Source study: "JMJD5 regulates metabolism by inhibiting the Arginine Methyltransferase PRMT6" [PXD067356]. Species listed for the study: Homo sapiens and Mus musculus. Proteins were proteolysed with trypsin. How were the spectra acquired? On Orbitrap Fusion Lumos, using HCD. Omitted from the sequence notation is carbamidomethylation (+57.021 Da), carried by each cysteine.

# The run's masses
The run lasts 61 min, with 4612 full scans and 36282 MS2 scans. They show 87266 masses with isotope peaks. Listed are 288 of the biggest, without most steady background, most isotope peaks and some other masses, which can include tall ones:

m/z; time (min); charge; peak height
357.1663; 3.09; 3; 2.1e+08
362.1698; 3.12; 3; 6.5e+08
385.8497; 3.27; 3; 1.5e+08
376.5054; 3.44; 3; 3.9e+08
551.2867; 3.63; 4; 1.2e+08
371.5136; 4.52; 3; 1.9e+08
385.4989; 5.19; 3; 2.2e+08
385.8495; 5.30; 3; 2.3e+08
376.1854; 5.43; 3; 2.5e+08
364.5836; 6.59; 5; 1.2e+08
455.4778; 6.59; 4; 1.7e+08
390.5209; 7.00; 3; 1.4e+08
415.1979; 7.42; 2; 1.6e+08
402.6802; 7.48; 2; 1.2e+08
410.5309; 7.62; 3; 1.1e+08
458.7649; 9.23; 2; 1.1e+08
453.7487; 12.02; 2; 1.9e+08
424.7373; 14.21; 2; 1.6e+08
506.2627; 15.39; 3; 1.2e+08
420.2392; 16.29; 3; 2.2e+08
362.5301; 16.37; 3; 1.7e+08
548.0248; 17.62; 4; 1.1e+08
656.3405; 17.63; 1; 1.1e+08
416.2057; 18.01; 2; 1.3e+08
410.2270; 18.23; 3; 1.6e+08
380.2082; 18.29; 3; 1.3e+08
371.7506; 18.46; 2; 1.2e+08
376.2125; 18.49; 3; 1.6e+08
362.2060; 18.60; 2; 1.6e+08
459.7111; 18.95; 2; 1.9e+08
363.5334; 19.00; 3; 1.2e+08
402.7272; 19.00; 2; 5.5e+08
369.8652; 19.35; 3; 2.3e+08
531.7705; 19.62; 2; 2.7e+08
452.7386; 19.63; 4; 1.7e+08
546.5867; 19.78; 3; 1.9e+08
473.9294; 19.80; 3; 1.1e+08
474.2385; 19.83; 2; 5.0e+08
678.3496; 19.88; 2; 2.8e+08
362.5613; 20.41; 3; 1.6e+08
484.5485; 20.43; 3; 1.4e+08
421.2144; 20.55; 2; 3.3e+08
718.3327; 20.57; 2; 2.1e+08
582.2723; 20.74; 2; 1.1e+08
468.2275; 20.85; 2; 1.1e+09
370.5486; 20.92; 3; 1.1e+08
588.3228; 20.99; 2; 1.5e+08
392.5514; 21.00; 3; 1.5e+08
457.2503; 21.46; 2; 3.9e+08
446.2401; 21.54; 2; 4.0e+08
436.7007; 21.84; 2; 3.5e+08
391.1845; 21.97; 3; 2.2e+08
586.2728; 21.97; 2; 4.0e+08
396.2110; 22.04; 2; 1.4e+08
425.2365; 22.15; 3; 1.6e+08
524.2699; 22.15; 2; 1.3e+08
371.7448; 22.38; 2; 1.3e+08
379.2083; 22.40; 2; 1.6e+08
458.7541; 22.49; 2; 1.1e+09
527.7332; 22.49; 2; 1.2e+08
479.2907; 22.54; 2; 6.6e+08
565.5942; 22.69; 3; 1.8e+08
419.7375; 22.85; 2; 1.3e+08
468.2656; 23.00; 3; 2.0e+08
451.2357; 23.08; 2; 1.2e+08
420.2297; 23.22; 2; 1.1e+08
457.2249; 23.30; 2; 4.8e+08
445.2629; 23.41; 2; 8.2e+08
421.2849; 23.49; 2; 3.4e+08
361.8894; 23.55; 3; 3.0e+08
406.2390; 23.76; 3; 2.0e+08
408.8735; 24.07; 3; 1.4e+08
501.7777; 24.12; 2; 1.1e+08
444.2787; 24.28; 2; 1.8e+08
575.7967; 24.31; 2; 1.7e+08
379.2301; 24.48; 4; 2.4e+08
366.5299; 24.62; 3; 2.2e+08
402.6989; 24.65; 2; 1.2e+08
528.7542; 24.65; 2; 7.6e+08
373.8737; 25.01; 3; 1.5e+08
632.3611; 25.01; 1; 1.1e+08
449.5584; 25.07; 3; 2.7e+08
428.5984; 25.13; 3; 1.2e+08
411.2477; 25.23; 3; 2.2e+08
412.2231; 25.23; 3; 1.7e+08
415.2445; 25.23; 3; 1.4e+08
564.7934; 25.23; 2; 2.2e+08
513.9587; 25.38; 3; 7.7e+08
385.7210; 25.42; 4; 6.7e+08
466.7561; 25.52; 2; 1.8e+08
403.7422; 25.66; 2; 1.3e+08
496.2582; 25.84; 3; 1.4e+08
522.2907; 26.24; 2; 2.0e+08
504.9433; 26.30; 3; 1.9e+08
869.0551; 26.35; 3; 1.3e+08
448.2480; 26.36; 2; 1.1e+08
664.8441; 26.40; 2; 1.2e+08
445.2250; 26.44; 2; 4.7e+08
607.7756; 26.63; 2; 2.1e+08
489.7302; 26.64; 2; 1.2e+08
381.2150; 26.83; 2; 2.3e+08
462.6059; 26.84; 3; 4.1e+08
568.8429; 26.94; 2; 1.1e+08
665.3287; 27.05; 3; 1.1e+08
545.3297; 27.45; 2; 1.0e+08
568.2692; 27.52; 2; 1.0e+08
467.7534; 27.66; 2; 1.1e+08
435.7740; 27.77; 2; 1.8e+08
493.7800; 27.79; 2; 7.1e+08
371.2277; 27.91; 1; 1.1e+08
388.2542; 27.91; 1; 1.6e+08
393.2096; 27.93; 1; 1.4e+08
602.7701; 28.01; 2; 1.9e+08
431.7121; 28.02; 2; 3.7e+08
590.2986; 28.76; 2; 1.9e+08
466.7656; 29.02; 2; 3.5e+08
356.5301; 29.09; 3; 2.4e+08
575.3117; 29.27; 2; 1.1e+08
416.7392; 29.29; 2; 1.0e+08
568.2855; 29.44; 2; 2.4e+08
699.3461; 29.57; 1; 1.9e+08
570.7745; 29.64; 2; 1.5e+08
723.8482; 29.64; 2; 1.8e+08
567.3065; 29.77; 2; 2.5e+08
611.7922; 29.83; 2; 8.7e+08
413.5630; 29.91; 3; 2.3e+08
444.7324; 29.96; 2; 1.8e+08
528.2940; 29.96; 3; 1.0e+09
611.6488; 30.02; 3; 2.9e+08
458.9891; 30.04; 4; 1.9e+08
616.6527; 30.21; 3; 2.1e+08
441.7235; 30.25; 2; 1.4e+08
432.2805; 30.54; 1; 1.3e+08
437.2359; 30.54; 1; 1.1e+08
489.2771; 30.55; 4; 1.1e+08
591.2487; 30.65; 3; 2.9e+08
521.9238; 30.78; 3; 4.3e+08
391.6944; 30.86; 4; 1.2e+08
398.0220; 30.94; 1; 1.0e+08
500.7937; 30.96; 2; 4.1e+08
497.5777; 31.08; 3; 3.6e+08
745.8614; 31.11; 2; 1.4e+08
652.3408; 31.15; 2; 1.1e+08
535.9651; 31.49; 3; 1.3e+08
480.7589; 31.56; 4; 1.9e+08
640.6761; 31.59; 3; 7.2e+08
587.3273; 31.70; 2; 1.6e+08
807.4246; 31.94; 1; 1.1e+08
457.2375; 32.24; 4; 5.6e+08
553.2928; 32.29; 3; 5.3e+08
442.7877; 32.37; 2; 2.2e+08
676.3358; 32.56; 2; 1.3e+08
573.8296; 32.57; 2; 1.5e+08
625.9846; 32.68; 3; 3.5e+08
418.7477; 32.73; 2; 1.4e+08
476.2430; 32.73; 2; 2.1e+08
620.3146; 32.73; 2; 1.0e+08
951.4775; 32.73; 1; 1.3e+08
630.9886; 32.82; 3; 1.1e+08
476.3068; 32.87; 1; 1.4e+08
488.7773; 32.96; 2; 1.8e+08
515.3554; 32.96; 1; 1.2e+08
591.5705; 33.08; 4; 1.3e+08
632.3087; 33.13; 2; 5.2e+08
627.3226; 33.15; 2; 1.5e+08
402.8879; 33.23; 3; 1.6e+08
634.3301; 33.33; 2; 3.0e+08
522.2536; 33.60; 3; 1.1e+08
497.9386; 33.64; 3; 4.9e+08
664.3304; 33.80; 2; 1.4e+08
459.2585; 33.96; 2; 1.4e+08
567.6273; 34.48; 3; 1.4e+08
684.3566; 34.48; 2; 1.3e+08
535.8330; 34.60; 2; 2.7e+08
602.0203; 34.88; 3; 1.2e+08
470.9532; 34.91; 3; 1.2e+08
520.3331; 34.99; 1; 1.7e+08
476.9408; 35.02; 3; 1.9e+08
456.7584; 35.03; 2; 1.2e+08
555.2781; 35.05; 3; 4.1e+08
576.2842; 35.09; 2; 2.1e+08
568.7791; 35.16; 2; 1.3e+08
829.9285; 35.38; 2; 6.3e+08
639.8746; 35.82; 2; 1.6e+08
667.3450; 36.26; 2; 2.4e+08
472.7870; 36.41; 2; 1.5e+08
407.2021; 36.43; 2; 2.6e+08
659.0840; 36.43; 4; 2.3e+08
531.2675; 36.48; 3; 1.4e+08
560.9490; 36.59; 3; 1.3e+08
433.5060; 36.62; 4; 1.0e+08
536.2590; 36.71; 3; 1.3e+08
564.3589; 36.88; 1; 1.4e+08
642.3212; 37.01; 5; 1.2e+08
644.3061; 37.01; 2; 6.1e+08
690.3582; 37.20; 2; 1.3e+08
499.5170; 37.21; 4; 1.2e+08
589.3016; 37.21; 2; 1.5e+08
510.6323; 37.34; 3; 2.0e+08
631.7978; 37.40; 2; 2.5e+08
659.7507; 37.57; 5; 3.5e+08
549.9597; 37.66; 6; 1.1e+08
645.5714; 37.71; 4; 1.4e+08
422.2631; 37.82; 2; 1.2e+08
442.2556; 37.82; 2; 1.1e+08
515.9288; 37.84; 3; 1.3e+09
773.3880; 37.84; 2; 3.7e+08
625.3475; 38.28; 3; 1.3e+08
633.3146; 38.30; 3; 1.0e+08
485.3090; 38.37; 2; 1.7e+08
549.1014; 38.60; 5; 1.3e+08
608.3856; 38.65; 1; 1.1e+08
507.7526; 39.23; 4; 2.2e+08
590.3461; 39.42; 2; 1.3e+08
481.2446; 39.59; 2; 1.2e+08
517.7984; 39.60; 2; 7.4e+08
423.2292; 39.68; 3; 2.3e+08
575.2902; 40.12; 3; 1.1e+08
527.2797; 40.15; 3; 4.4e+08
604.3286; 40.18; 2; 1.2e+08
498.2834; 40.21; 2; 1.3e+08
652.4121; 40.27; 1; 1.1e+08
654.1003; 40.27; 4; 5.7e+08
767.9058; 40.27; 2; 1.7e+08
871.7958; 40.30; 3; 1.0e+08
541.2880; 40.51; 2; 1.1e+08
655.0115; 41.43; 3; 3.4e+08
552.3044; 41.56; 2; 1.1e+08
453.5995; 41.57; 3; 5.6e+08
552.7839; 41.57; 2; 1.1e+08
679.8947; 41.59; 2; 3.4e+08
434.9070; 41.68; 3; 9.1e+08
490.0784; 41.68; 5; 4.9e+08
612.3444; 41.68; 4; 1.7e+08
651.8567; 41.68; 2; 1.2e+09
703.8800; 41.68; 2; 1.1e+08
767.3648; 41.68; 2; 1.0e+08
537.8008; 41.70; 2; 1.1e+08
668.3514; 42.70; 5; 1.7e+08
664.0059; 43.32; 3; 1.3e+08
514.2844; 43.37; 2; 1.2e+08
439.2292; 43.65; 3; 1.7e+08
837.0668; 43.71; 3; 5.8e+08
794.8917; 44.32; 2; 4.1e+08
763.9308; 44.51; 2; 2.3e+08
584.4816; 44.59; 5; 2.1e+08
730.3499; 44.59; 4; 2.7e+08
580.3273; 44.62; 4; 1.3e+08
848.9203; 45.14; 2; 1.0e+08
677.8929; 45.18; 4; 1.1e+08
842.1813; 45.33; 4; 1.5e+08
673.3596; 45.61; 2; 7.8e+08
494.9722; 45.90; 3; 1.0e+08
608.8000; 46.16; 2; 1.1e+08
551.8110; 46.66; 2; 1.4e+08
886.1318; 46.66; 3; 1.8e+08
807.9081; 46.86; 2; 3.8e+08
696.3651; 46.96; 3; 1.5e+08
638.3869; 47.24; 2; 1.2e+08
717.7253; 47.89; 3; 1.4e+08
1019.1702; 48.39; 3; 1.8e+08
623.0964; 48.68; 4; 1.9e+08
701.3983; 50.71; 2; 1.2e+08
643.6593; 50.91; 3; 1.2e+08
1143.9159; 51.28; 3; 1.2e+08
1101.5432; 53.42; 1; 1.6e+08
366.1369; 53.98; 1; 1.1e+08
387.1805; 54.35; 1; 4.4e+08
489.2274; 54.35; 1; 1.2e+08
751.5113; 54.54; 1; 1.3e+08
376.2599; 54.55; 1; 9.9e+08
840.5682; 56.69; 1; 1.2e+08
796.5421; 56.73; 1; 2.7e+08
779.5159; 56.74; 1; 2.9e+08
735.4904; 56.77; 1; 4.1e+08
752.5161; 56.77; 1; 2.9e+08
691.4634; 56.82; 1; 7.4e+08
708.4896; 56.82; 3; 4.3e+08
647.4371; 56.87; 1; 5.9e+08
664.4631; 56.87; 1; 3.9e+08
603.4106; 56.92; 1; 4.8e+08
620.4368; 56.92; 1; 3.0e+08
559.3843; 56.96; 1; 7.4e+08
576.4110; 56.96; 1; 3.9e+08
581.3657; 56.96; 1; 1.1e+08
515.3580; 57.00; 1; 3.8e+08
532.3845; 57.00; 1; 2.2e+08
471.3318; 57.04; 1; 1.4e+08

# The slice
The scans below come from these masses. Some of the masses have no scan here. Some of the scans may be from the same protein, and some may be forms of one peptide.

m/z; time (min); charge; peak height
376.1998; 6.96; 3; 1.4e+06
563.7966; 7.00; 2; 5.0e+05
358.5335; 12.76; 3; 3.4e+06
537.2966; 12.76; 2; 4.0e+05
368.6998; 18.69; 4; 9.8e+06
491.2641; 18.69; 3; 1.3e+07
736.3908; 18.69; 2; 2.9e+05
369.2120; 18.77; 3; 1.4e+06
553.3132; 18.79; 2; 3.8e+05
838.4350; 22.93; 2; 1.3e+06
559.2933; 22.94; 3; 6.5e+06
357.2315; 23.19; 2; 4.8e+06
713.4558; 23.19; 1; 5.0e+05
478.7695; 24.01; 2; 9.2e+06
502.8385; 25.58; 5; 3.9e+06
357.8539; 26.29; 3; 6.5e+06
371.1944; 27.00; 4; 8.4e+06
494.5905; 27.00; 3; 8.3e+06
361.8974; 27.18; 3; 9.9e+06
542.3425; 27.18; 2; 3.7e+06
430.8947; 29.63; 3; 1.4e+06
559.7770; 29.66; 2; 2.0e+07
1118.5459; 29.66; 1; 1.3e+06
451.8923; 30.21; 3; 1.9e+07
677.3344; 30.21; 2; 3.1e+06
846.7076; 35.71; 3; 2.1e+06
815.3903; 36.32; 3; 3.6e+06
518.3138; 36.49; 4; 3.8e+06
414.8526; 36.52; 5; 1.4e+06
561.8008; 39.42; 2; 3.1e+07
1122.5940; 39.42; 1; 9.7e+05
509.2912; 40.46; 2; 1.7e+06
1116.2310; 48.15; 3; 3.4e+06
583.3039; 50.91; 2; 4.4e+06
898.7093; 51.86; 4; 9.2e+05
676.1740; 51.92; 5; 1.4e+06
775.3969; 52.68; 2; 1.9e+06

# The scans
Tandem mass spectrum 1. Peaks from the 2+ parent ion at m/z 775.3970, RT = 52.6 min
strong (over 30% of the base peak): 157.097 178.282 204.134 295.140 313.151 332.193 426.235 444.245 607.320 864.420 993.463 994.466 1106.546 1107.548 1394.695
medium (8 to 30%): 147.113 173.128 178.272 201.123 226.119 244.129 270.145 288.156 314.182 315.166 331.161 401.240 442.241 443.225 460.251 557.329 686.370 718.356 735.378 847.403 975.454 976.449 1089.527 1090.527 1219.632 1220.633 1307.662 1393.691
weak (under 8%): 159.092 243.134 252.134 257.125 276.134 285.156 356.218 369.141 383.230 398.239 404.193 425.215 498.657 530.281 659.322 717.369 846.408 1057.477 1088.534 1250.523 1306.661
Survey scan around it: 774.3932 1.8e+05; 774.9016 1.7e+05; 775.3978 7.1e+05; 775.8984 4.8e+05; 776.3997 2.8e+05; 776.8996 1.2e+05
Leading candidate: DKSILEQKNAM(+15.99)EK (confidence 0.75)
Annotated peaks: [(147.113, "y1"), (173.128, "int. SI-28"), (201.123, "int. SI"), (226.119, "b2-18"), (243.134, "int. LE"), (244.129, "b2"), (313.151, "b3-18"), (314.182, "int. KNA"), (331.161, "b3"), (356.218, "int. ILE"), (426.235, "b4-18"), (442.241, "int. QKNA"), (444.245, "b4"), (557.329, "b5"), (686.370, "b6"), (718.356, "y6-18"), (846.408, "y7-18"), (847.403, "y7-17"), (864.420, "y7"), (975.454, "y8-18"), (976.449, "y8-17"), (993.463, "y8"), (994.466, "y8 iso1"), (1088.534, "y9-18"), (1089.527, "y9-17"), (1106.546, "y9"), (1219.632, "y10"), (1220.633, "y10 iso1"), (1306.661, "y11")]

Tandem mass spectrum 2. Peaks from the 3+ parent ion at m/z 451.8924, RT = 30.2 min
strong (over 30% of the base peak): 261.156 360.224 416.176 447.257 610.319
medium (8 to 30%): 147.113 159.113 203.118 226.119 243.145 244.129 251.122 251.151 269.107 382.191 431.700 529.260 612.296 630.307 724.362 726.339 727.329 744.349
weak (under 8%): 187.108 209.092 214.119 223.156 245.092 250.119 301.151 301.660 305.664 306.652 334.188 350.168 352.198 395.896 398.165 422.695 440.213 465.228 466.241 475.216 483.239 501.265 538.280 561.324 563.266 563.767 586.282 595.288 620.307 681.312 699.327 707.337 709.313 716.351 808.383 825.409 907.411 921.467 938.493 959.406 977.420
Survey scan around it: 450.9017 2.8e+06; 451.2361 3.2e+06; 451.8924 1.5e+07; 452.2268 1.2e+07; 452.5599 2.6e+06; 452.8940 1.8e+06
Leading candidate: FMHLTNYSVNK (confidence 0.99)
Annotated peaks: [(147.113, "y1"), (159.113, "int. SV-28"), (187.108, "int. SV"), (214.119, "int. VN"), (223.156, "int. HL-28"), (243.145, "y2-18"), (244.129, "y2-17"), (251.122, "a2"), (251.151, "int. HL"), (261.156, "y2"), (269.107, "int. MH"), (301.151, "int. SVN"), (305.664, "y5^2"), (306.652, "b5-18^2"), (334.188, "int. HLT-18"), (350.168, "int. YSV"), (352.198, "int. HLT"), (360.224, "y3"), (382.191, "int. MHL"), (398.165, "b3-18"), (416.176, "b3"), (447.257, "y4"), (466.241, "int. HLTN"), (483.239, "int. MHLT"), (501.265, "a4"), (529.260, "b4"), (538.280, "y9^2"), (610.319, "y5"), (612.296, "b5-18"), (630.307, "b5"), (707.337, "y6-17"), (716.351, "a6"), (724.362, "y6"), (726.339, "b6-18"), (727.329, "b6-17"), (744.349, "b6"), (808.383, "y7-17"), (825.409, "y7"), (907.411, "b7"), (921.467, "y8-17"), (938.493, "y8"), (977.420, "b8-17")]

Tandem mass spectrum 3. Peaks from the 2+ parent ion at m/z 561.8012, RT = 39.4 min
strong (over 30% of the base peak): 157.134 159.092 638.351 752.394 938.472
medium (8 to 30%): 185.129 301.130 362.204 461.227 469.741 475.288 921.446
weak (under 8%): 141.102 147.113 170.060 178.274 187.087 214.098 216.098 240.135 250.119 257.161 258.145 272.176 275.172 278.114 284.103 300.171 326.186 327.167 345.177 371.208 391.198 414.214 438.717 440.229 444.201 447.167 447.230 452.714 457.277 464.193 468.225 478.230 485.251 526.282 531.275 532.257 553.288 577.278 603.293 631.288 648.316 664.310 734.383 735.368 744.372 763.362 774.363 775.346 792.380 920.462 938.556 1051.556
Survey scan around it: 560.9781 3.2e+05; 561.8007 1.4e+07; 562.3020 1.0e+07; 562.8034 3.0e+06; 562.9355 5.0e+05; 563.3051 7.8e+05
Leading candidate: ALWNYLSQK (confidence 0.99)
Annotated peaks: [(147.113, "y1"), (157.134, "a2"), (159.092, "immonium W"), (185.129, "b2"), (216.098, "int. SQ"), (250.119, "int. NY-28"), (257.161, "y2-18"), (258.145, "y2-17"), (272.176, "int. LW-28"), (275.172, "y2"), (278.114, "int. NY"), (300.171, "int. LW"), (301.130, "int. WN"), (345.177, "y3-17"), (362.204, "y3"), (371.208, "b3"), (391.198, "int. NYL"), (414.214, "int. LWN"), (457.277, "y4-18"), (461.227, "y7-17^2"), (464.193, "int. WNY"), (468.225, "b4-17"), (469.741, "y7^2"), (475.288, "y4"), (478.230, "int. NYLS"), (485.251, "b4"), (526.282, "y8^2"), (553.288, "precursor-17^2"), (577.278, "int. LWNY"), (631.288, "b5-17"), (638.351, "y5"), (648.316, "b5"), (734.383, "y6-18"), (735.368, "y6-17"), (744.372, "b6-17"), (752.394, "y6"), (920.462, "y7-18"), (921.446, "y7-17"), (938.472, "y7"), (1051.556, "y8")]

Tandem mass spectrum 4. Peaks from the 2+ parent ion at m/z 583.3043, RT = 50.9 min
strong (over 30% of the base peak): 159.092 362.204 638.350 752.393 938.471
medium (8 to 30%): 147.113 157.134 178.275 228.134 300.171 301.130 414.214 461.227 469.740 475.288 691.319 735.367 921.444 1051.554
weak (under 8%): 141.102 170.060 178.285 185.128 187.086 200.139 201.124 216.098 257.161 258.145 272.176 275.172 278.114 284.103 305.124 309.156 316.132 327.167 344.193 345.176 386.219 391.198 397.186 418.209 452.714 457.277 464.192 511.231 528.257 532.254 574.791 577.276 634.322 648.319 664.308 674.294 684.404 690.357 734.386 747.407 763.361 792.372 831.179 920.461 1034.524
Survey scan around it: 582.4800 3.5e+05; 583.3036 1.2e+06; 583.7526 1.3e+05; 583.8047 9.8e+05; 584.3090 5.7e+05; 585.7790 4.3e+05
Relative to scan 3, the neutral mass is about 43.01 Da heavier. Recurring here: that scan's y2, y3, y4, y5, y6, y7, y7^2 and y8. Shifted by that mass: that scan's b2 to 228.134, b3 to 414.214, b4 to 528.257, b5 to 691.319.
Leading candidate: (+43.01)-ALWNYLSQK (confidence 0.80)
Annotated peaks: [(147.113, "y1"), (159.092, "immonium W"), (200.139, "a2"), (201.124, "int. LS"), (216.098, "int. SQ"), (228.134, "b2"), (257.161, "y2-18"), (258.145, "y2-17"), (272.176, "int. LW-28"), (275.172, "y2"), (278.114, "int. NY"), (300.171, "int. LW"), (301.130, "int. WN"), (344.193, "y3-18"), (345.176, "y3-17"), (362.204, "y3"), (386.219, "a3"), (391.198, "int. NYL"), (414.214, "b3"), (457.277, "y4-18"), (461.227, "y7-17^2"), (464.192, "int. WNY"), (469.740, "y7^2"), (475.288, "y4"), (511.231, "b4-17"), (528.257, "b4"), (574.791, "precursor-17^2"), (577.276, "int. LWNY"), (638.350, "y5"), (674.294, "b5-17"), (691.319, "b5"), (734.386, "y6-18"), (735.367, "y6-17"), (752.393, "y6"), (920.461, "y7-18"), (921.444, "y7-17"), (938.471, "y7"), (1034.524, "y8-17"), (1051.554, "y8")]

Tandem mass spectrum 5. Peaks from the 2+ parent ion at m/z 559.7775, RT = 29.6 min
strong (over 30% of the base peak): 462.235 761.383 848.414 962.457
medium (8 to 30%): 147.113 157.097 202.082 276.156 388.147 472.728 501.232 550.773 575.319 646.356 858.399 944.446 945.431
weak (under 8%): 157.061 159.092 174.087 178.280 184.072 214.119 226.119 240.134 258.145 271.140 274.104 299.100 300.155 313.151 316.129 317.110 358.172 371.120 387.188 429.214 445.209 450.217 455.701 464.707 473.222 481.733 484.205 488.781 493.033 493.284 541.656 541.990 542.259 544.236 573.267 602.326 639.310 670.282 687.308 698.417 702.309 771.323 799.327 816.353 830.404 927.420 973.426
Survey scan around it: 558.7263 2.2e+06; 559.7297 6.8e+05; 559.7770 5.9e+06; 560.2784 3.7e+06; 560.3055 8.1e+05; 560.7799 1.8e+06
Leading candidate: GVNSDAIWEK (confidence 0.99)
Annotated peaks: [(147.113, "y1"), (157.097, "b2"), (159.092, "immonium W"), (174.087, "int. NS-28"), (184.072, "int. NS-18"), (202.082, "int. NS"), (214.119, "int. VN"), (258.145, "y2-18"), (271.140, "b3"), (274.104, "int. SDA"), (276.156, "y2"), (299.100, "int. NSD-18"), (300.155, "int. DAI"), (316.129, "int. WE"), (317.110, "int. NSD"), (358.172, "b4"), (387.188, "int. SDAI"), (388.147, "int. NSDA"), (429.214, "int. IWE"), (445.209, "y3-17"), (462.235, "y3"), (472.728, "y8-18^2"), (473.222, "y8-17^2"), (481.733, "y8^2"), (544.236, "b6"), (550.773, "precursor-18^2"), (575.319, "y4"), (639.310, "b7-18"), (646.356, "y5"), (761.383, "y6"), (830.404, "y7-18"), (848.414, "y7"), (944.446, "y8-18"), (945.431, "y8-17"), (962.457, "y8")]

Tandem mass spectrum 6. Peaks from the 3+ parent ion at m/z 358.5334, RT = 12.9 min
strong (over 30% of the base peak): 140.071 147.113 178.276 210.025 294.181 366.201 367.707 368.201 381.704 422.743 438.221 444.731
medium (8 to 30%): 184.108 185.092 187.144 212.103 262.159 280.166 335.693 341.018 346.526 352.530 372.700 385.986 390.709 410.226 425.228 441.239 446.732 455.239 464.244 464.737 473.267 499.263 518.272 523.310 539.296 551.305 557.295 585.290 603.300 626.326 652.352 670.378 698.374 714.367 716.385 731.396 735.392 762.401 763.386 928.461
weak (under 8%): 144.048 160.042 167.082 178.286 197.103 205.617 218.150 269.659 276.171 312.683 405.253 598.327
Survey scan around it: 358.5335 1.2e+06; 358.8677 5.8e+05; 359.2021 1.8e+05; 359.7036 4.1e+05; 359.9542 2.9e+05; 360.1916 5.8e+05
Leading candidate: QTIGRSHFK (confidence 0.99)
Annotated peaks: [(147.113, "y1"), (212.103, "b2-18"), (269.659, "b5-18^2"), (276.171, "y2-18"), (294.181, "y2"), (352.530, "precursor-18^3"), (366.201, "y6^2"), (381.704, "b7-18^2"), (390.709, "b7^2"), (422.743, "y7^2"), (438.221, "int. GRSH"), (455.239, "b8-18^2"), (464.244, "b8^2"), (473.267, "y8^2"), (518.272, "y4"), (539.296, "b5-17"), (626.326, "b6-17"), (714.367, "y6-17"), (731.396, "y6"), (762.401, "b7-18"), (763.386, "b7-17")]

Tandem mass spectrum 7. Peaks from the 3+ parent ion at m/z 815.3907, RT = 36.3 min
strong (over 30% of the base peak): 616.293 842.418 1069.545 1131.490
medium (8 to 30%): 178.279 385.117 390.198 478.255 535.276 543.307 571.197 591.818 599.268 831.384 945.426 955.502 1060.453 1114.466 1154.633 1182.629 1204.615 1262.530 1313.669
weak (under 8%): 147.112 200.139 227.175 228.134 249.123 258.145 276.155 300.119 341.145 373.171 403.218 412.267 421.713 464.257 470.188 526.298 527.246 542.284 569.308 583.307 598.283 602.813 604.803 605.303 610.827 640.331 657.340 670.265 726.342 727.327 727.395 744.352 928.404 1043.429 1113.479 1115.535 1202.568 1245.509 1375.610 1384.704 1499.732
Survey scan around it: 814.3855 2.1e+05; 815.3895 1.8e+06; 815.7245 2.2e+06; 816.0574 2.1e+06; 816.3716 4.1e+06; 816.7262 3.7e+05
Leading candidate: VGRVMPSDLNLMADNSQPENEK (confidence 0.99)
Annotated peaks: [(147.112, "y1"), (200.139, "int. LN-28"), (228.134, "int. LN"), (258.145, "y2-18"), (276.155, "y2"), (300.119, "int. PSD"), (341.145, "int. PEN"), (373.171, "y3-17"), (390.198, "y3"), (412.267, "b4"), (421.713, "b8^2"), (470.188, "int. PENE"), (478.255, "b9^2"), (527.246, "int. PSDLN"), (535.276, "b10^2"), (543.307, "b5"), (583.307, "b11-17^2"), (591.818, "b11^2"), (598.283, "y5-18"), (599.268, "y5-17"), (616.293, "y5"), (640.331, "int. PSDLNL"), (657.340, "b12^2"), (726.342, "y6-18"), (727.327, "y6-17"), (727.395, "b7"), (744.352, "y6"), (831.384, "y7"), (842.418, "b8"), (928.404, "y8-17"), (945.426, "y8"), (955.502, "b9"), (1043.429, "y9-17"), (1060.453, "y9"), (1069.545, "b10"), (1113.479, "y10-18"), (1114.466, "y10-17"), (1131.490, "y10"), (1154.633, "a11"), (1182.629, "b11"), (1245.509, "y11-17"), (1262.530, "y11"), (1313.669, "b12"), (1375.610, "y12"), (1384.704, "b13"), (1499.732, "b14")]

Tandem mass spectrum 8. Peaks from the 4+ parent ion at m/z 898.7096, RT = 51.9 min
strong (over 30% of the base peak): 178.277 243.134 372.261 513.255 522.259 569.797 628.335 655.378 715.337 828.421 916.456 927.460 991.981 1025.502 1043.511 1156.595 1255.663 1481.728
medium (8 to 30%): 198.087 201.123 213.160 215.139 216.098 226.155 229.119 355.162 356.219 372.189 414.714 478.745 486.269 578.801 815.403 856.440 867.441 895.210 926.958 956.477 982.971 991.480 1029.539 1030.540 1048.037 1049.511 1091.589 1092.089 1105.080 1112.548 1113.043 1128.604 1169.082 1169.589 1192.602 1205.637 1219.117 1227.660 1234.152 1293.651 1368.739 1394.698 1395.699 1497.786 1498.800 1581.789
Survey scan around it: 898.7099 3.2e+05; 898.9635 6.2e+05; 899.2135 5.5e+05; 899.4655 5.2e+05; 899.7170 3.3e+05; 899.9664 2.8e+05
Leading candidate: RITDNDIQSLVLEIEGTNVSTTYITCPADPKK (confidence 0.99)
Annotated peaks: [(198.087, "int. QS-18"), (201.123, "int. SL"), (213.160, "int. LV"), (215.139, "int. IT"), (216.098, "int. QS"), (226.155, "int. PK"), (229.119, "int. DI"), (243.134, "int. LE"), (356.219, "int. LEI"), (372.189, "int. GTNV"), (372.261, "y3"), (414.714, "b7^2"), (478.745, "b8^2"), (486.269, "b4"), (513.255, "b9-18^2"), (522.259, "b9^2"), (569.797, "b10-18^2"), (578.801, "b10^2"), (628.335, "b11^2"), (655.378, "y6"), (715.337, "b6"), (815.403, "y7"), (828.421, "b7"), (916.456, "y8"), (926.958, "y17^2"), (927.460, "y17^2 iso1"), (956.477, "b8"), (982.971, "y18-17^2"), (991.480, "y18^2"), (991.981, "y18^2 iso1"), (1025.502, "b9-18"), (1029.539, "y9"), (1030.540, "y9 iso1"), (1043.511, "b9"), (1112.548, "y20^2"), (1113.043, "y20^2 iso1"), (1128.604, "a10"), (1156.595, "b10"), (1169.082, "y21^2"), (1169.589, "y21^2 iso1"), (1192.602, "y10"), (1255.663, "b11"), (1293.651, "y11"), (1368.739, "b12"), (1394.698, "y12"), (1395.699, "y12 iso1"), (1481.728, "y13"), (1497.786, "b13"), (1498.800, "b13 iso1")]

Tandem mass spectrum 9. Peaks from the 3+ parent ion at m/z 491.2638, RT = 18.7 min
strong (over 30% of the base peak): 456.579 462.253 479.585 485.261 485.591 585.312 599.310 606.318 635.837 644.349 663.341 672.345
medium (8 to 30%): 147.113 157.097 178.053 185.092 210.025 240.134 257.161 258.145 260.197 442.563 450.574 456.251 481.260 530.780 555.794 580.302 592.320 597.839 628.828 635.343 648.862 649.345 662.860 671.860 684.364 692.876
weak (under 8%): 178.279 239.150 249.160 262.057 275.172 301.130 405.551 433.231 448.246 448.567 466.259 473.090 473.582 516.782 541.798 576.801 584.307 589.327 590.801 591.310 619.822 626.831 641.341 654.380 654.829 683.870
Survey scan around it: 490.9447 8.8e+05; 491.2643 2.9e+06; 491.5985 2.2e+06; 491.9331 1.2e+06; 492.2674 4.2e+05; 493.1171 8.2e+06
Leading candidate: SPSFRSIREHQK (confidence 0.99)
Annotated peaks: [(147.113, "y1"), (157.097, "a2"), (185.092, "b2"), (257.161, "y2-18"), (258.145, "y2-17"), (275.172, "y2"), (462.253, "y11^3"), (466.259, "b8^2"), (485.261, "precursor-18^3"), (485.591, "precursor-17^3"), (530.780, "b9^2"), (590.801, "b10-17^2"), (592.320, "y9-17^2"), (599.310, "b10^2"), (635.343, "y10-18^2"), (635.837, "y10-17^2"), (644.349, "y10^2"), (654.829, "b11-17^2"), (663.341, "b11^2"), (683.870, "y11-18^2"), (684.364, "y11-17^2"), (692.876, "y11^2")]

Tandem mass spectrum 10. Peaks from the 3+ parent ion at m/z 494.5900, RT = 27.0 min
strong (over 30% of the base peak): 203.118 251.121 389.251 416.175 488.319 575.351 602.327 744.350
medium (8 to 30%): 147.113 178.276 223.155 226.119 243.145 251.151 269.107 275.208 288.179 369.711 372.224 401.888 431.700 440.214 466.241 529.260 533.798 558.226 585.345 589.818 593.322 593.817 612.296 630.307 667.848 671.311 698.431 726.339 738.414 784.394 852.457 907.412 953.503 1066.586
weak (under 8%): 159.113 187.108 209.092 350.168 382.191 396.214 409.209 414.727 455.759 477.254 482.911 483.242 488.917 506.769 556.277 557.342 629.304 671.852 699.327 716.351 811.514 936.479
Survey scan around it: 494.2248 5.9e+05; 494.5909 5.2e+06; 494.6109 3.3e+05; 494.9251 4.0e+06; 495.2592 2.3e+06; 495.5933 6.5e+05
Compared with scan 2, this peptide measures about 128.09 Da heavier. The peaks in common include scan 2's b3, b4, b5, b6, b7 and y1. Moved by the same mass, divided by the ion's charge: that scan's y2 to 389.251 (y3 here), y3 to 488.319 (y4 here), y4 to 575.351 (y5 here), y5 to 738.414 (y6 here), y5^2 to 369.711 (y6^2 here).
Leading candidate: FMHLTNYSVNKK (confidence 0.99)
Annotated peaks: [(147.113, "y1"), (159.113, "int. SV-28"), (187.108, "int. SV"), (223.155, "int. HL-28"), (243.145, "int. NK"), (251.121, "a2"), (251.151, "int. HL"), (269.107, "int. MH"), (275.208, "y2"), (288.179, "y5^2"), (350.168, "int. YSV"), (369.711, "y6^2"), (372.224, "y3-17"), (382.191, "int. MHL"), (389.251, "y3"), (401.888, "y10^3"), (416.175, "b3"), (466.241, "int. HLTN"), (477.254, "y8^2"), (483.242, "int. MHLT"), (488.319, "y4"), (488.917, "precursor-17^3"), (529.260, "b4"), (533.798, "y9^2"), (557.342, "y5-18"), (575.351, "y5"), (593.322, "y10-18^2"), (593.817, "y10-17^2"), (602.327, "y10^2"), (612.296, "b5-18"), (630.307, "b5"), (667.848, "y11^2"), (716.351, "a6"), (726.339, "b6-18"), (738.414, "y6"), (744.350, "b6"), (852.457, "y7"), (907.412, "b7"), (936.479, "y8-17"), (953.503, "y8"), (1066.586, "y9")]

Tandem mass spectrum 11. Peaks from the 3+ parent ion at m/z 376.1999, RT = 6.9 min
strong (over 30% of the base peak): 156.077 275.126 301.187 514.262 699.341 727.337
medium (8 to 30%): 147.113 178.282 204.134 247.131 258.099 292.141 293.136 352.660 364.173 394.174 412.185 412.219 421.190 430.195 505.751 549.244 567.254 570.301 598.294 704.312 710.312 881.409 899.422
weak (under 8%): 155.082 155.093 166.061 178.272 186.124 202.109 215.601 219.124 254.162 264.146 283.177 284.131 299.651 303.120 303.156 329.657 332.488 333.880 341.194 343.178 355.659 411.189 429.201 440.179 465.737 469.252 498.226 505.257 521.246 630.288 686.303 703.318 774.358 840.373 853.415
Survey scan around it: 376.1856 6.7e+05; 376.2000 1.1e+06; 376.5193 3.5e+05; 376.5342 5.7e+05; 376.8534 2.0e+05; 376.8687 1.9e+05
Leading candidate: VPRSQEEPGK (confidence 0.99)
Annotated peaks: [(147.113, "y1"), (186.124, "y2-18"), (204.134, "y2"), (283.177, "y3-18"), (301.187, "y3"), (341.194, "int. PRS"), (343.178, "y9^3"), (412.219, "y4-18"), (465.737, "y8^2"), (469.252, "int. PRSQ"), (505.257, "y9-18^2"), (505.751, "y9-17^2"), (514.262, "y9^2"), (598.294, "int. PRSQE"), (727.337, "int. PRSQEE"), (774.358, "y7")]

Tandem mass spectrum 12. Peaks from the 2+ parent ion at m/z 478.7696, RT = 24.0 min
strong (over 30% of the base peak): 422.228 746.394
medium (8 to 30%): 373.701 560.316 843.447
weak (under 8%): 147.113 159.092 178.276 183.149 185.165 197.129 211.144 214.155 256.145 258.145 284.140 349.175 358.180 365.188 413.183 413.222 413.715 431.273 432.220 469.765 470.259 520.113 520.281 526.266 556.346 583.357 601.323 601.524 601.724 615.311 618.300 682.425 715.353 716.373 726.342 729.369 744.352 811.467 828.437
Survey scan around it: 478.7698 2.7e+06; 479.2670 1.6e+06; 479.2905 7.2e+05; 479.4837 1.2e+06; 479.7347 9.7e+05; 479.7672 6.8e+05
Leading candidate: LPWEQRK (confidence 0.99)
Annotated peaks: [(147.113, "y1"), (159.092, "immonium W"), (183.149, "a2"), (211.144, "b2"), (256.145, "int. PW-28"), (284.140, "int. PW"), (365.188, "y5-17^2"), (373.701, "y5^2"), (413.183, "int. PWE"), (413.222, "y6-18^2"), (413.715, "y6-17^2"), (422.228, "y6^2"), (431.273, "y3"), (469.765, "precursor-18^2"), (470.259, "precursor-17^2"), (526.266, "b4"), (560.316, "y4"), (729.369, "y5-17"), (746.394, "y5"), (843.447, "y6")]

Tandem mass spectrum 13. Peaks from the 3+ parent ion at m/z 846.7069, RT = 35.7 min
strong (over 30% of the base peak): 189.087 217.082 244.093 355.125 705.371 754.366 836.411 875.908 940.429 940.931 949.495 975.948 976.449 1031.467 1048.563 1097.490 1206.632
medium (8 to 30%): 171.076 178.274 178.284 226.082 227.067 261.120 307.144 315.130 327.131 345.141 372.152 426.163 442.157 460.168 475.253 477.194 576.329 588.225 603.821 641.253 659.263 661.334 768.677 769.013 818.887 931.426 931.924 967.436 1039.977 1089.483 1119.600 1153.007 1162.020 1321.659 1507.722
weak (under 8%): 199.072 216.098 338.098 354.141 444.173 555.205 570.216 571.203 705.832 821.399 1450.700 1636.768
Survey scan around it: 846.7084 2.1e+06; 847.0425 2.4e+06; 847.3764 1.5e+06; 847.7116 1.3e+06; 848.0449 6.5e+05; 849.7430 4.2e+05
Leading candidate: SEQDQAENEGEDSAVLMERLCK (confidence 0.99)
Annotated peaks: [(189.087, "a2"), (199.072, "b2-18"), (216.098, "int. QD-28"), (217.082, "b2"), (244.093, "int. QD"), (307.144, "y2"), (315.130, "int. DQA"), (327.131, "b3-18"), (345.141, "b3"), (372.152, "int. QDQ"), (442.157, "b4-18"), (444.173, "int. DQAE"), (460.168, "b4"), (475.253, "y7^2"), (570.216, "b5-18"), (571.203, "b5-17"), (576.329, "y4"), (588.225, "b5"), (603.821, "y10^2"), (641.253, "b6-18"), (659.263, "b6"), (661.334, "y11^2"), (705.371, "y5"), (754.366, "y13^2"), (818.887, "y14^2"), (836.411, "y6"), (875.908, "y15^2"), (931.426, "y16-18^2"), (931.924, "y16-17^2"), (940.429, "y16^2"), (940.931, "y16^2 iso1"), (949.495, "y7"), (967.436, "y17-17^2"), (975.948, "y17^2"), (976.449, "y17^2 iso1"), (1031.467, "y18-17^2"), (1039.977, "y18^2"), (1048.563, "y8"), (1097.490, "y19^2"), (1119.600, "y9"), (1153.007, "y20-17^2"), (1206.632, "y10"), (1321.659, "y11"), (1450.700, "y12"), (1507.722, "y13"), (1636.768, "y14")]

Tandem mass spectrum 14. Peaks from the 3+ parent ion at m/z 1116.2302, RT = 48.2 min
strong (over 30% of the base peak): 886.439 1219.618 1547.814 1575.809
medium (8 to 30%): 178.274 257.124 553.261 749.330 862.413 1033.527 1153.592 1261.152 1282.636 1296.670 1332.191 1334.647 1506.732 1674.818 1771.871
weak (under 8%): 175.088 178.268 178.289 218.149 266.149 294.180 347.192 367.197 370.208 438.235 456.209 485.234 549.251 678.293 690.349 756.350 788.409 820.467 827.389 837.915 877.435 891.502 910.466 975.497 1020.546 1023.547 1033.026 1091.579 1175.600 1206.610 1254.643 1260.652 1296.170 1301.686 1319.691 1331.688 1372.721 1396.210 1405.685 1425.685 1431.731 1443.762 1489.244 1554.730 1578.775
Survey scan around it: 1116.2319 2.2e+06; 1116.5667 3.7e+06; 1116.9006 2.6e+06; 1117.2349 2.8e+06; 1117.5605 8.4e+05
Leading candidate: AGQLDAEAAGLREPPVPPATADPFLLAESDEAK (confidence 0.99)
Annotated peaks: [(218.149, "y2"), (257.124, "b3"), (266.149, "int. PPA"), (294.180, "int. PPV"), (347.192, "y3"), (367.197, "int. PPAT"), (370.208, "b4"), (438.235, "int. PPATA"), (456.209, "int. PATAD"), (485.234, "b5"), (549.251, "y5"), (553.261, "int. PPATAD"), (678.293, "y6"), (690.349, "b14^2"), (749.330, "y7"), (756.350, "b8"), (788.409, "b16^2"), (827.389, "b9"), (837.915, "y16^2"), (862.413, "y8"), (877.435, "y17-18^2"), (886.439, "y17^2"), (975.497, "y9"), (1033.026, "y20^2"), (1033.527, "y20^2 iso1"), (1153.592, "b12"), (1175.600, "y22^2"), (1219.618, "y11"), (1254.643, "a13"), (1260.652, "y24^2"), (1261.152, "y24^2 iso1"), (1282.636, "b13"), (1296.170, "y25^2"), (1296.670, "y25^2 iso1"), (1331.688, "y26^2"), (1332.191, "y26^2 iso1"), (1334.647, "y12"), (1396.210, "y27^2"), (1405.685, "y13"), (1431.731, "y28^2"), (1489.244, "y29^2"), (1506.732, "y14"), (1547.814, "a16"), (1575.809, "b16"), (1674.818, "y16"), (1771.871, "y17")]

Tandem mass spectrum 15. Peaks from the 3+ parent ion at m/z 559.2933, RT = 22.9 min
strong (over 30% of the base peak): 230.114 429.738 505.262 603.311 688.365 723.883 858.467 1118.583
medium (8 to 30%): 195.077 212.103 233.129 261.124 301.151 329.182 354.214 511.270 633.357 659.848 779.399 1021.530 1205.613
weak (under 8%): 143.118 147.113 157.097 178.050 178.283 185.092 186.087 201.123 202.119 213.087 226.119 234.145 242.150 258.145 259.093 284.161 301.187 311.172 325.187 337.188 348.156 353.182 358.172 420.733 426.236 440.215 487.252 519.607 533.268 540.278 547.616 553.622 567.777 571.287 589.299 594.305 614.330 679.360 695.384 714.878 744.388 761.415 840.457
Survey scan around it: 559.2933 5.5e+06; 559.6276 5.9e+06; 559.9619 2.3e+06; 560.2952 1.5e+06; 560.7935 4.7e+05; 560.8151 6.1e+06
Leading candidate: TQAGLSPYPQKPSSSK (confidence 0.99)
Annotated peaks: [(147.113, "y1"), (157.097, "int. SP-28"), (185.092, "int. SP"), (201.123, "int. LS"), (202.119, "a2"), (212.103, "b2-18"), (213.087, "b2-17"), (226.119, "int. PQ"), (230.114, "b2"), (233.129, "int. PY-28"), (234.145, "y2"), (242.150, "int. AGL"), (258.145, "int. GLS"), (261.124, "int. PY"), (301.151, "b3"), (329.182, "int. AGLS"), (348.156, "int. SPY"), (354.214, "int. PQK"), (358.172, "b4"), (420.733, "y8-18^2"), (429.738, "y8^2"), (487.252, "y5-18"), (505.262, "y5"), (511.270, "y9^2"), (540.278, "b6-18"), (553.622, "precursor-17^3"), (594.305, "y11-18^2"), (603.311, "y11^2"), (614.330, "int. PYPQK"), (633.357, "y6"), (659.848, "y12^2"), (679.360, "y13-18^2"), (688.365, "y13^2"), (714.878, "y14-18^2"), (723.883, "y14^2"), (744.388, "y7-17"), (761.415, "y7"), (779.399, "y15-17^2"), (840.457, "y8-18"), (858.467, "y8"), (1021.530, "y9"), (1118.583, "y10"), (1205.613, "y11")]

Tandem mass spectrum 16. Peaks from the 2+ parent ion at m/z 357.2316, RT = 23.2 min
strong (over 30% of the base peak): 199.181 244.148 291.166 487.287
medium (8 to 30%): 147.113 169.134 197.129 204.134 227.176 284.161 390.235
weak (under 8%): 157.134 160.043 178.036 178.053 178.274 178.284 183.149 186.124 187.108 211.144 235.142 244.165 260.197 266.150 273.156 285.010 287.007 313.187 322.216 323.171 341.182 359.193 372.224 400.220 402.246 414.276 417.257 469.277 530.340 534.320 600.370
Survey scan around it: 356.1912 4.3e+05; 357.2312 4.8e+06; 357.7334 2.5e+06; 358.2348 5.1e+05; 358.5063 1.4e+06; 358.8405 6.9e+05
Leading candidate: LIPVSGK (confidence 0.99)
Annotated peaks: [(147.113, "y1"), (169.134, "int. PV-28"), (183.149, "int. IP-28"), (186.124, "y2-18"), (187.108, "y2-17"), (197.129, "int. PV"), (199.181, "a2"), (204.134, "y2"), (211.144, "int. IP"), (227.176, "b2"), (235.142, "y5-18^2"), (244.148, "y5^2"), (266.150, "int. PVS-18"), (273.156, "y3-18"), (284.161, "int. PVS"), (291.166, "y3"), (341.182, "int. PVSG"), (372.224, "y4-18"), (390.235, "y4"), (469.277, "y5-18"), (487.287, "y5"), (600.370, "y6")]

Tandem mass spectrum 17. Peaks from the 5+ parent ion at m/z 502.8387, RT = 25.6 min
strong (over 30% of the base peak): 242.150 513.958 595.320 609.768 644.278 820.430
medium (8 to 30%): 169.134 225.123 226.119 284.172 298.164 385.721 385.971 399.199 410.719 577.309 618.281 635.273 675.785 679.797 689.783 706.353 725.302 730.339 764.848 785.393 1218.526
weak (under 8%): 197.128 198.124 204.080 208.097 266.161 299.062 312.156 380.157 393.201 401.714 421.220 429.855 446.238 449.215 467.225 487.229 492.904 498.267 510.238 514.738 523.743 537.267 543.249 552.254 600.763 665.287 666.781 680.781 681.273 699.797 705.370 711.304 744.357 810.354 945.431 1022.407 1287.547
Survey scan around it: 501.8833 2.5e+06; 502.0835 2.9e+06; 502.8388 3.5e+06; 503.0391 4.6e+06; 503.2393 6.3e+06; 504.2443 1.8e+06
Leading candidate: IQPVSWHHSGGTGDCAPQPVDHK (confidence 0.90)
Annotated peaks: [(169.134, "int. PV-28"), (197.128, "int. PV"), (198.124, "int. QP-28"), (225.123, "b2-17"), (226.119, "int. QP"), (242.150, "b2"), (266.161, "y2-18"), (284.172, "y2"), (298.164, "y5^2"), (312.156, "int. PVD"), (399.199, "y3"), (401.714, "y7-18^2"), (410.719, "y7^2"), (446.238, "y8^2"), (449.215, "int. PVDH"), (487.229, "b14^3"), (498.267, "y4"), (537.267, "int. PQPVD"), (577.309, "y5-18"), (595.320, "y5"), (705.370, "y6-18"), (706.353, "y6-17"), (711.304, "y14-17^2"), (730.339, "b14^2"), (744.357, "int. PVSWHH"), (810.354, "b15^2"), (820.430, "y7")]

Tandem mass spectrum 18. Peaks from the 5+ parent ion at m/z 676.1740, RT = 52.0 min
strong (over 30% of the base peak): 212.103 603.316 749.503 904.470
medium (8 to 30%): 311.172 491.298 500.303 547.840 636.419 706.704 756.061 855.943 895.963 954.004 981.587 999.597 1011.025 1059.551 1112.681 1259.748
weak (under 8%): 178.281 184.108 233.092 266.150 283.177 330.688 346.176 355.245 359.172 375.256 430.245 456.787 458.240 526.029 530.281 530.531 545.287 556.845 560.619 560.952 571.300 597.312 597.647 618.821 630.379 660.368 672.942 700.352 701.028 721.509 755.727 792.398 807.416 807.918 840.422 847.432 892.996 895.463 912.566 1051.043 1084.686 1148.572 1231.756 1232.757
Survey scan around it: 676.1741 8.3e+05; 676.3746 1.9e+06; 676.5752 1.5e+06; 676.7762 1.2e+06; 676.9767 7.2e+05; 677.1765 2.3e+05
Leading candidate: VVRPALIYSLFPNVPPTIYFGTRDERVEK (confidence 0.99)
Annotated peaks: [(184.108, "int. PN-28"), (212.103, "int. PN"), (311.172, "y7^3"), (330.688, "y5^2"), (355.245, "b3"), (359.172, "int. FPN"), (375.256, "b7^2"), (456.787, "b8^2"), (458.240, "int. FPNV"), (491.298, "b9-18^2"), (500.303, "b9^2"), (545.287, "y9^2"), (547.840, "b10-18^2"), (556.845, "b10^2"), (603.316, "y15^3"), (618.821, "y10^2"), (630.379, "b11^2"), (636.419, "b6"), (660.368, "y5"), (700.352, "y11^2"), (706.704, "y18^3"), (721.509, "a7"), (749.503, "b7"), (755.727, "y19^3"), (756.061, "y19^3 iso1"), (807.416, "y13^2"), (807.918, "y13^2 iso1"), (847.432, "y14-17^2"), (855.943, "y14^2"), (895.463, "y15-18^2"), (895.963, "y15-17^2"), (904.470, "y15^2"), (912.566, "b8"), (954.004, "y16^2"), (981.587, "b9-18"), (999.597, "b9"), (1011.025, "y17^2"), (1051.043, "y18-17^2"), (1059.551, "y18^2"), (1084.686, "a10"), (1112.681, "b10"), (1231.756, "a11"), (1232.757, "a11 iso1"), (1259.748, "b11")]

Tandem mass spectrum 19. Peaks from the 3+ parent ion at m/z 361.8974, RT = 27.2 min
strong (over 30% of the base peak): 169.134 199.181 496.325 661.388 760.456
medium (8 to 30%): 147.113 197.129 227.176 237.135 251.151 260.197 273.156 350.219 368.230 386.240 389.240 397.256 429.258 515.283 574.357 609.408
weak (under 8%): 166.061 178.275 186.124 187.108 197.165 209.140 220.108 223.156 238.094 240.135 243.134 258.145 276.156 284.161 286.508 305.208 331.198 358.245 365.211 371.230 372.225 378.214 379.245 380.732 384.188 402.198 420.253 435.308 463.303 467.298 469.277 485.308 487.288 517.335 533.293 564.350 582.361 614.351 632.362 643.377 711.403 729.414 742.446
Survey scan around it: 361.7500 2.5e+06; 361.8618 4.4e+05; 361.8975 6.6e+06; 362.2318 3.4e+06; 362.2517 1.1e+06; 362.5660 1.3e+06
Compared with scan 16, this peptide measures about 370.22 Da heavier. The peaks in common include scan 16's b2 and y1. Shifted by that mass, divided by the ion's charge: that scan's y2 to 574.357 (y5 here), y3 to 661.388 (y6 here), y4 to 760.456 (y7 here), y5^2 to 429.258 (y8^2 here).
Leading candidate: LIPVSGKLEK (confidence 0.99)
Annotated peaks: [(147.113, "y1"), (169.134, "int. PV-28"), (186.124, "int. GK"), (187.108, "int. VS"), (197.129, "int. PV"), (199.181, "a2"), (227.176, "b2"), (243.134, "int. LE"), (258.145, "y2-18"), (273.156, "int. SGK"), (276.156, "y2"), (284.161, "int. PVS"), (286.508, "y8^3"), (331.198, "y6^2"), (371.230, "y3-18"), (372.225, "int. VSGK"), (380.732, "y7^2"), (386.240, "int. SGKL"), (389.240, "y3"), (420.253, "y8-18^2"), (429.258, "y8^2"), (469.277, "int. PVSGK"), (517.335, "y4"), (574.357, "y5"), (582.361, "int. PVSGKL"), (643.377, "y6-18"), (661.388, "y6"), (742.446, "y7-18"), (760.456, "y7")]

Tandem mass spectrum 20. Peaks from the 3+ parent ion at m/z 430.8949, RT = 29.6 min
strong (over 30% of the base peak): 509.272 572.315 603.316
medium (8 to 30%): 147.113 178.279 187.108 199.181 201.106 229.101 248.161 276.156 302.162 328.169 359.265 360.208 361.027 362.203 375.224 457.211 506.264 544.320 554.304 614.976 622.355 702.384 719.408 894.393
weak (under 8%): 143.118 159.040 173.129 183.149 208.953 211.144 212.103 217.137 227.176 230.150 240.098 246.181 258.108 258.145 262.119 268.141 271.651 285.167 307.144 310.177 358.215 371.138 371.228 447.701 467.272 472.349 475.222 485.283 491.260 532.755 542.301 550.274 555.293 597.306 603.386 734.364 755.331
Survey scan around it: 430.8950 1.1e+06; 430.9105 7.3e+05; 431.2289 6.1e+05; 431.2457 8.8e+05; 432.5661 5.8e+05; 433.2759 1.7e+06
Leading candidate: ILAVCHGVMYK (confidence 0.90)
Annotated peaks: [(147.113, "y1"), (199.181, "a2"), (227.176, "b2"), (310.177, "y2"), (447.701, "y7^2"), (532.755, "y9^2"), (597.306, "y5"), (734.364, "y6"), (894.393, "y7")]

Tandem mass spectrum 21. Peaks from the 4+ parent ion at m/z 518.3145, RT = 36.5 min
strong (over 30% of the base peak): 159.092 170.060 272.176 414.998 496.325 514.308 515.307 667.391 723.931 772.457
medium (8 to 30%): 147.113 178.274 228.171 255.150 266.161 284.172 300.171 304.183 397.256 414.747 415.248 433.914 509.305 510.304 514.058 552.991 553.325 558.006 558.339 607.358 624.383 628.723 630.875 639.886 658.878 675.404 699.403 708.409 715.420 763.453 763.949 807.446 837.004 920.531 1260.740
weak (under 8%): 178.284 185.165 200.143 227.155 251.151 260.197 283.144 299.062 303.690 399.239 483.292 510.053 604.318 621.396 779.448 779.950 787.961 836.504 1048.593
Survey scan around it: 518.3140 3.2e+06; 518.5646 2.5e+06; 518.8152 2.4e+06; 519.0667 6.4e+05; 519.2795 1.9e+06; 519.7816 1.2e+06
Leading candidate: WIVKPPASARGIGIQVIHK (confidence 0.99)
Annotated peaks: [(147.113, "y1"), (159.092, "immonium W"), (228.171, "int. VK"), (251.151, "int. IH"), (266.161, "y2-18"), (272.176, "a2"), (284.172, "y2"), (300.171, "b2"), (303.690, "b5-18^2"), (304.183, "b5-17^2"), (397.256, "y3"), (399.239, "b3"), (496.325, "y4"), (510.304, "b4-17"), (514.058, "precursor-17^4"), (514.308, "precursor-17^4 iso1"), (515.307, "y15^3"), (558.006, "y16^3"), (558.339, "y16^3 iso1"), (607.358, "b5-17"), (624.383, "b5"), (628.723, "y18^3"), (630.875, "y12-18^2"), (639.886, "y12^2"), (658.878, "b13-17^2"), (667.391, "b13^2"), (675.404, "y13^2"), (715.420, "b14-17^2"), (723.931, "b14^2"), (763.453, "y15-18^2"), (763.949, "y15-17^2"), (772.457, "y15^2"), (779.448, "b15-17^2"), (779.950, "b15-17^2 iso1"), (787.961, "b15^2"), (836.504, "y16^2"), (837.004, "y16^2 iso1")]

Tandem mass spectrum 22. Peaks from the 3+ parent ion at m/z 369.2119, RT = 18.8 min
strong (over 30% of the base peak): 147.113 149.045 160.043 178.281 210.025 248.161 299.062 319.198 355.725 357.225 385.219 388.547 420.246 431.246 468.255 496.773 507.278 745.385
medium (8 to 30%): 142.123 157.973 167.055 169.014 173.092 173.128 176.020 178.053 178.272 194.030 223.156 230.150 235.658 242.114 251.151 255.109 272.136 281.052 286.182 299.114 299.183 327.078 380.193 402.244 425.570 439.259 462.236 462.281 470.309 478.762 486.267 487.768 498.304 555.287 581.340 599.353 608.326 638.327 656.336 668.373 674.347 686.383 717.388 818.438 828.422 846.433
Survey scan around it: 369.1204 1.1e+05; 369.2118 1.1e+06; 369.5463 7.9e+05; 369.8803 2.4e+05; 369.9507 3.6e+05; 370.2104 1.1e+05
Leading candidate: LDRLTSTATK (confidence 0.99)
Annotated peaks: [(147.113, "y1"), (230.150, "y2-18"), (248.161, "y2"), (319.198, "y3"), (357.225, "a3"), (385.219, "b3"), (420.246, "y4"), (439.259, "y8^2"), (470.309, "a4"), (486.267, "int. DRLT"), (487.768, "y9-18^2"), (496.773, "y9^2"), (498.304, "b4"), (507.278, "y5"), (581.340, "b5-18"), (599.353, "b5"), (608.326, "y6"), (668.373, "b6-18"), (686.383, "b6")]

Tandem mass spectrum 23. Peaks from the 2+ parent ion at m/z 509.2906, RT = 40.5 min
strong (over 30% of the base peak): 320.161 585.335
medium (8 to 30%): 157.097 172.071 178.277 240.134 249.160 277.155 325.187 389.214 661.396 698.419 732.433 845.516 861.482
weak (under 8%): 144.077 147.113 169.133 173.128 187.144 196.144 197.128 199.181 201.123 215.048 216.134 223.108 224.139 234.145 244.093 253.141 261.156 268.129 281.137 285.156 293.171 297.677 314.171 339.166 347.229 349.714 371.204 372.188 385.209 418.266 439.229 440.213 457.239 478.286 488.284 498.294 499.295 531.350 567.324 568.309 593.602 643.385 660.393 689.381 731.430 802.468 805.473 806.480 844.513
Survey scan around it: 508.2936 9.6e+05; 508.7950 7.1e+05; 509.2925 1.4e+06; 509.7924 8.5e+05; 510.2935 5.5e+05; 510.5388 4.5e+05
Leading candidate: (+43.01)-LYLPVQNK (confidence 0.90)
Annotated peaks: [(147.113, "y1"), (157.097, "b1"), (169.133, "int. PV-28"), (197.128, "int. PV"), (249.160, "int. YL-28"), (261.156, "y2"), (277.155, "int. YL"), (293.171, "y5^2"), (320.161, "b2"), (325.187, "int. PVQ"), (349.714, "y6^2"), (371.204, "y3-18"), (372.188, "y3-17"), (389.214, "y3"), (439.229, "int. PVQN"), (488.284, "y4"), (568.309, "y5-17"), (585.335, "y5"), (698.419, "y6"), (861.482, "y7")]

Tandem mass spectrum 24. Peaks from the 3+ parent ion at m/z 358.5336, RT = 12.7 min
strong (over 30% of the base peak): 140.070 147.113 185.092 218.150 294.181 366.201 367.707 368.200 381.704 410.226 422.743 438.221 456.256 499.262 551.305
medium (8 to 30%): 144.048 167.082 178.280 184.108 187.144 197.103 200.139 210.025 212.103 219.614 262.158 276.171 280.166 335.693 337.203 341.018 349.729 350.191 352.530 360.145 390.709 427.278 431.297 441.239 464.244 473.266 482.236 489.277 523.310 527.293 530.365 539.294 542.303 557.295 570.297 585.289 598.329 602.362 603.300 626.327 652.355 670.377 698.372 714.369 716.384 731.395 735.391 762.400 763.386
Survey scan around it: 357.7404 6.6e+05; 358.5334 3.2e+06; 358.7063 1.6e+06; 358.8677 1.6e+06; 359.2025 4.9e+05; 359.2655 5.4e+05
The same precursor as scan 6 and at about the same time. The peaks in common include that scan's b7^2, b8^2, y1, y2, y6, y6^2, y7^2 and y8^2.
Leading candidate: QTIGRSHFK (confidence 0.99)
Annotated peaks: [(147.113, "y1"), (212.103, "b2-18"), (276.171, "y2-18"), (294.181, "y2"), (352.530, "precursor-18^3"), (366.201, "y6^2"), (381.704, "b7-18^2"), (390.709, "b7^2"), (422.743, "y7^2"), (438.221, "int. GRSH"), (464.244, "b8^2"), (473.266, "y8^2"), (539.294, "b5-17"), (626.327, "b6-17"), (714.369, "y6-17"), (731.395, "y6"), (762.400, "b7-18"), (763.386, "b7-17")]

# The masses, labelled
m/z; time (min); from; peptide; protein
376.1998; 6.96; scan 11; VPRSQEEPGK; FOXK2 (or a close relative)
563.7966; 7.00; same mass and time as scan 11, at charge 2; VPRSQEEPGK; FOXK2 (or a close relative)
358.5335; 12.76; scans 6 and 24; QTIGRSHFK; TTLL4
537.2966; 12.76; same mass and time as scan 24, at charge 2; QTIGRSHFK; TTLL4
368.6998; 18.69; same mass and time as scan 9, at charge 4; SPSFRSIREHQK; TTLL4
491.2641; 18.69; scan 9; SPSFRSIREHQK; TTLL4
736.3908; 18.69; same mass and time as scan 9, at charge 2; SPSFRSIREHQK; TTLL4
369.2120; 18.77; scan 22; LDRLTSTATK; P4HA1
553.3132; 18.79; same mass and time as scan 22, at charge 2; LDRLTSTATK; P4HA1
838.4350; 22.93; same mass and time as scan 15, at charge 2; TQAGLSPYPQKPSSSK; TTLL4
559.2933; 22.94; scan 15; TQAGLSPYPQKPSSSK; TTLL4
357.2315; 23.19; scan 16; LIPVSGK; LZTS2
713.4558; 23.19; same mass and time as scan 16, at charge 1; LIPVSGK; LZTS2
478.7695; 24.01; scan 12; LPWEQRK; TTLL4
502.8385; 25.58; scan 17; IQPVSWHHSGGTGDCAPQPVDHK; TTLL4
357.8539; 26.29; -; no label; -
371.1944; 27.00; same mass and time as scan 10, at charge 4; FMHLTNYSVNKK; TTLL4 (or a close relative)
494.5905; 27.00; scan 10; FMHLTNYSVNKK; TTLL4 (or a close relative)
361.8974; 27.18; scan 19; LIPVSGKLEK; LZTS2
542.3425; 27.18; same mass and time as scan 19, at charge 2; LIPVSGKLEK; LZTS2
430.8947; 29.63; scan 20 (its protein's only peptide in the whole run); ILAVCHGVMYK; TUBGCP4 (rests on one peptide)
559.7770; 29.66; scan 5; GVNSDAIWEK; TTLL4
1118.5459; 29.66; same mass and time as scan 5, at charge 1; GVNSDAIWEK; TTLL4
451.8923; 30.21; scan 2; FMHLTNYSVNK; TTLL4 (or a close relative)
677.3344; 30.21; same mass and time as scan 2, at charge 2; FMHLTNYSVNK; TTLL4 (or a close relative)
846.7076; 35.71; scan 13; SEQDQAENEGEDSAVLMERLCK; EIF3CL (or a close relative)
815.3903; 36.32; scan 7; VGRVMPSDLNLMADNSQPENEK; FOXK2
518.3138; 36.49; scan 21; WIVKPPASARGIGIQVIHK; TTLL4
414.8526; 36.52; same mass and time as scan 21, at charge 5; WIVKPPASARGIGIQVIHK; TTLL4
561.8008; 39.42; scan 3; ALWNYLSQK; TTLL4
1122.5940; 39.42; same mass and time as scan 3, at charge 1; ALWNYLSQK; TTLL4
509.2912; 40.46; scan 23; (+43.01)-LYLPVQNK; CFAP20
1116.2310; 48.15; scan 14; AGQLDAEAAGLREPPVPPATADPFLLAESDEAK; LZTS2
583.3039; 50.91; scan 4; (+43.01)-ALWNYLSQK (uncertain); TTLL4, if the peptide is right
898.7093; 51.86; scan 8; RITDNDIQSLVLEIEGTNVSTTYITCPADPKK; CFAP20
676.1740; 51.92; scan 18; VVRPALIYSLFPNVPPTIYFGTRDERVEK; TTLL4
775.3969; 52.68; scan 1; DKSILEQKNAM(+15.99)EK (uncertain); -

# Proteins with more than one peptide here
- Scans 2, 3, 5, 6, 9, 10, 12, 15, 17, 18, 21 and 24: 11 peptides of Tubulin monoglutamylase TTLL4 (TTLL4, Q14679). These scans cover residues 247-269, 570-605, 621-629, 647-658, 718-736, 805-816, 838-856 and 1138-1153 of its 1199 residues. 2 of the peptides could also come from a close relative. Scan 4 may belong here too.
- Scans 7 and 11: 2 peptides of Forkhead box protein K2 (FOXK2, Q01167). These scans cover residues 224-245 and 319-328 of its 660 residues. 1 of the peptides could also come from a close relative.
- Scans 8 and 23: 2 peptides of Cilia- and flagella-associated protein 20 (CFAP20, Q9Y6A4). These scans cover residues 36-67 and 183-190 of its 193 residues.
- Scans 14, 16 and 19: 3 peptides of Leucine zipper putative tumor suppressor 2 (LZTS2, Q9BRK4). These scans cover residues 127-136 and 527-559 of its 669 residues.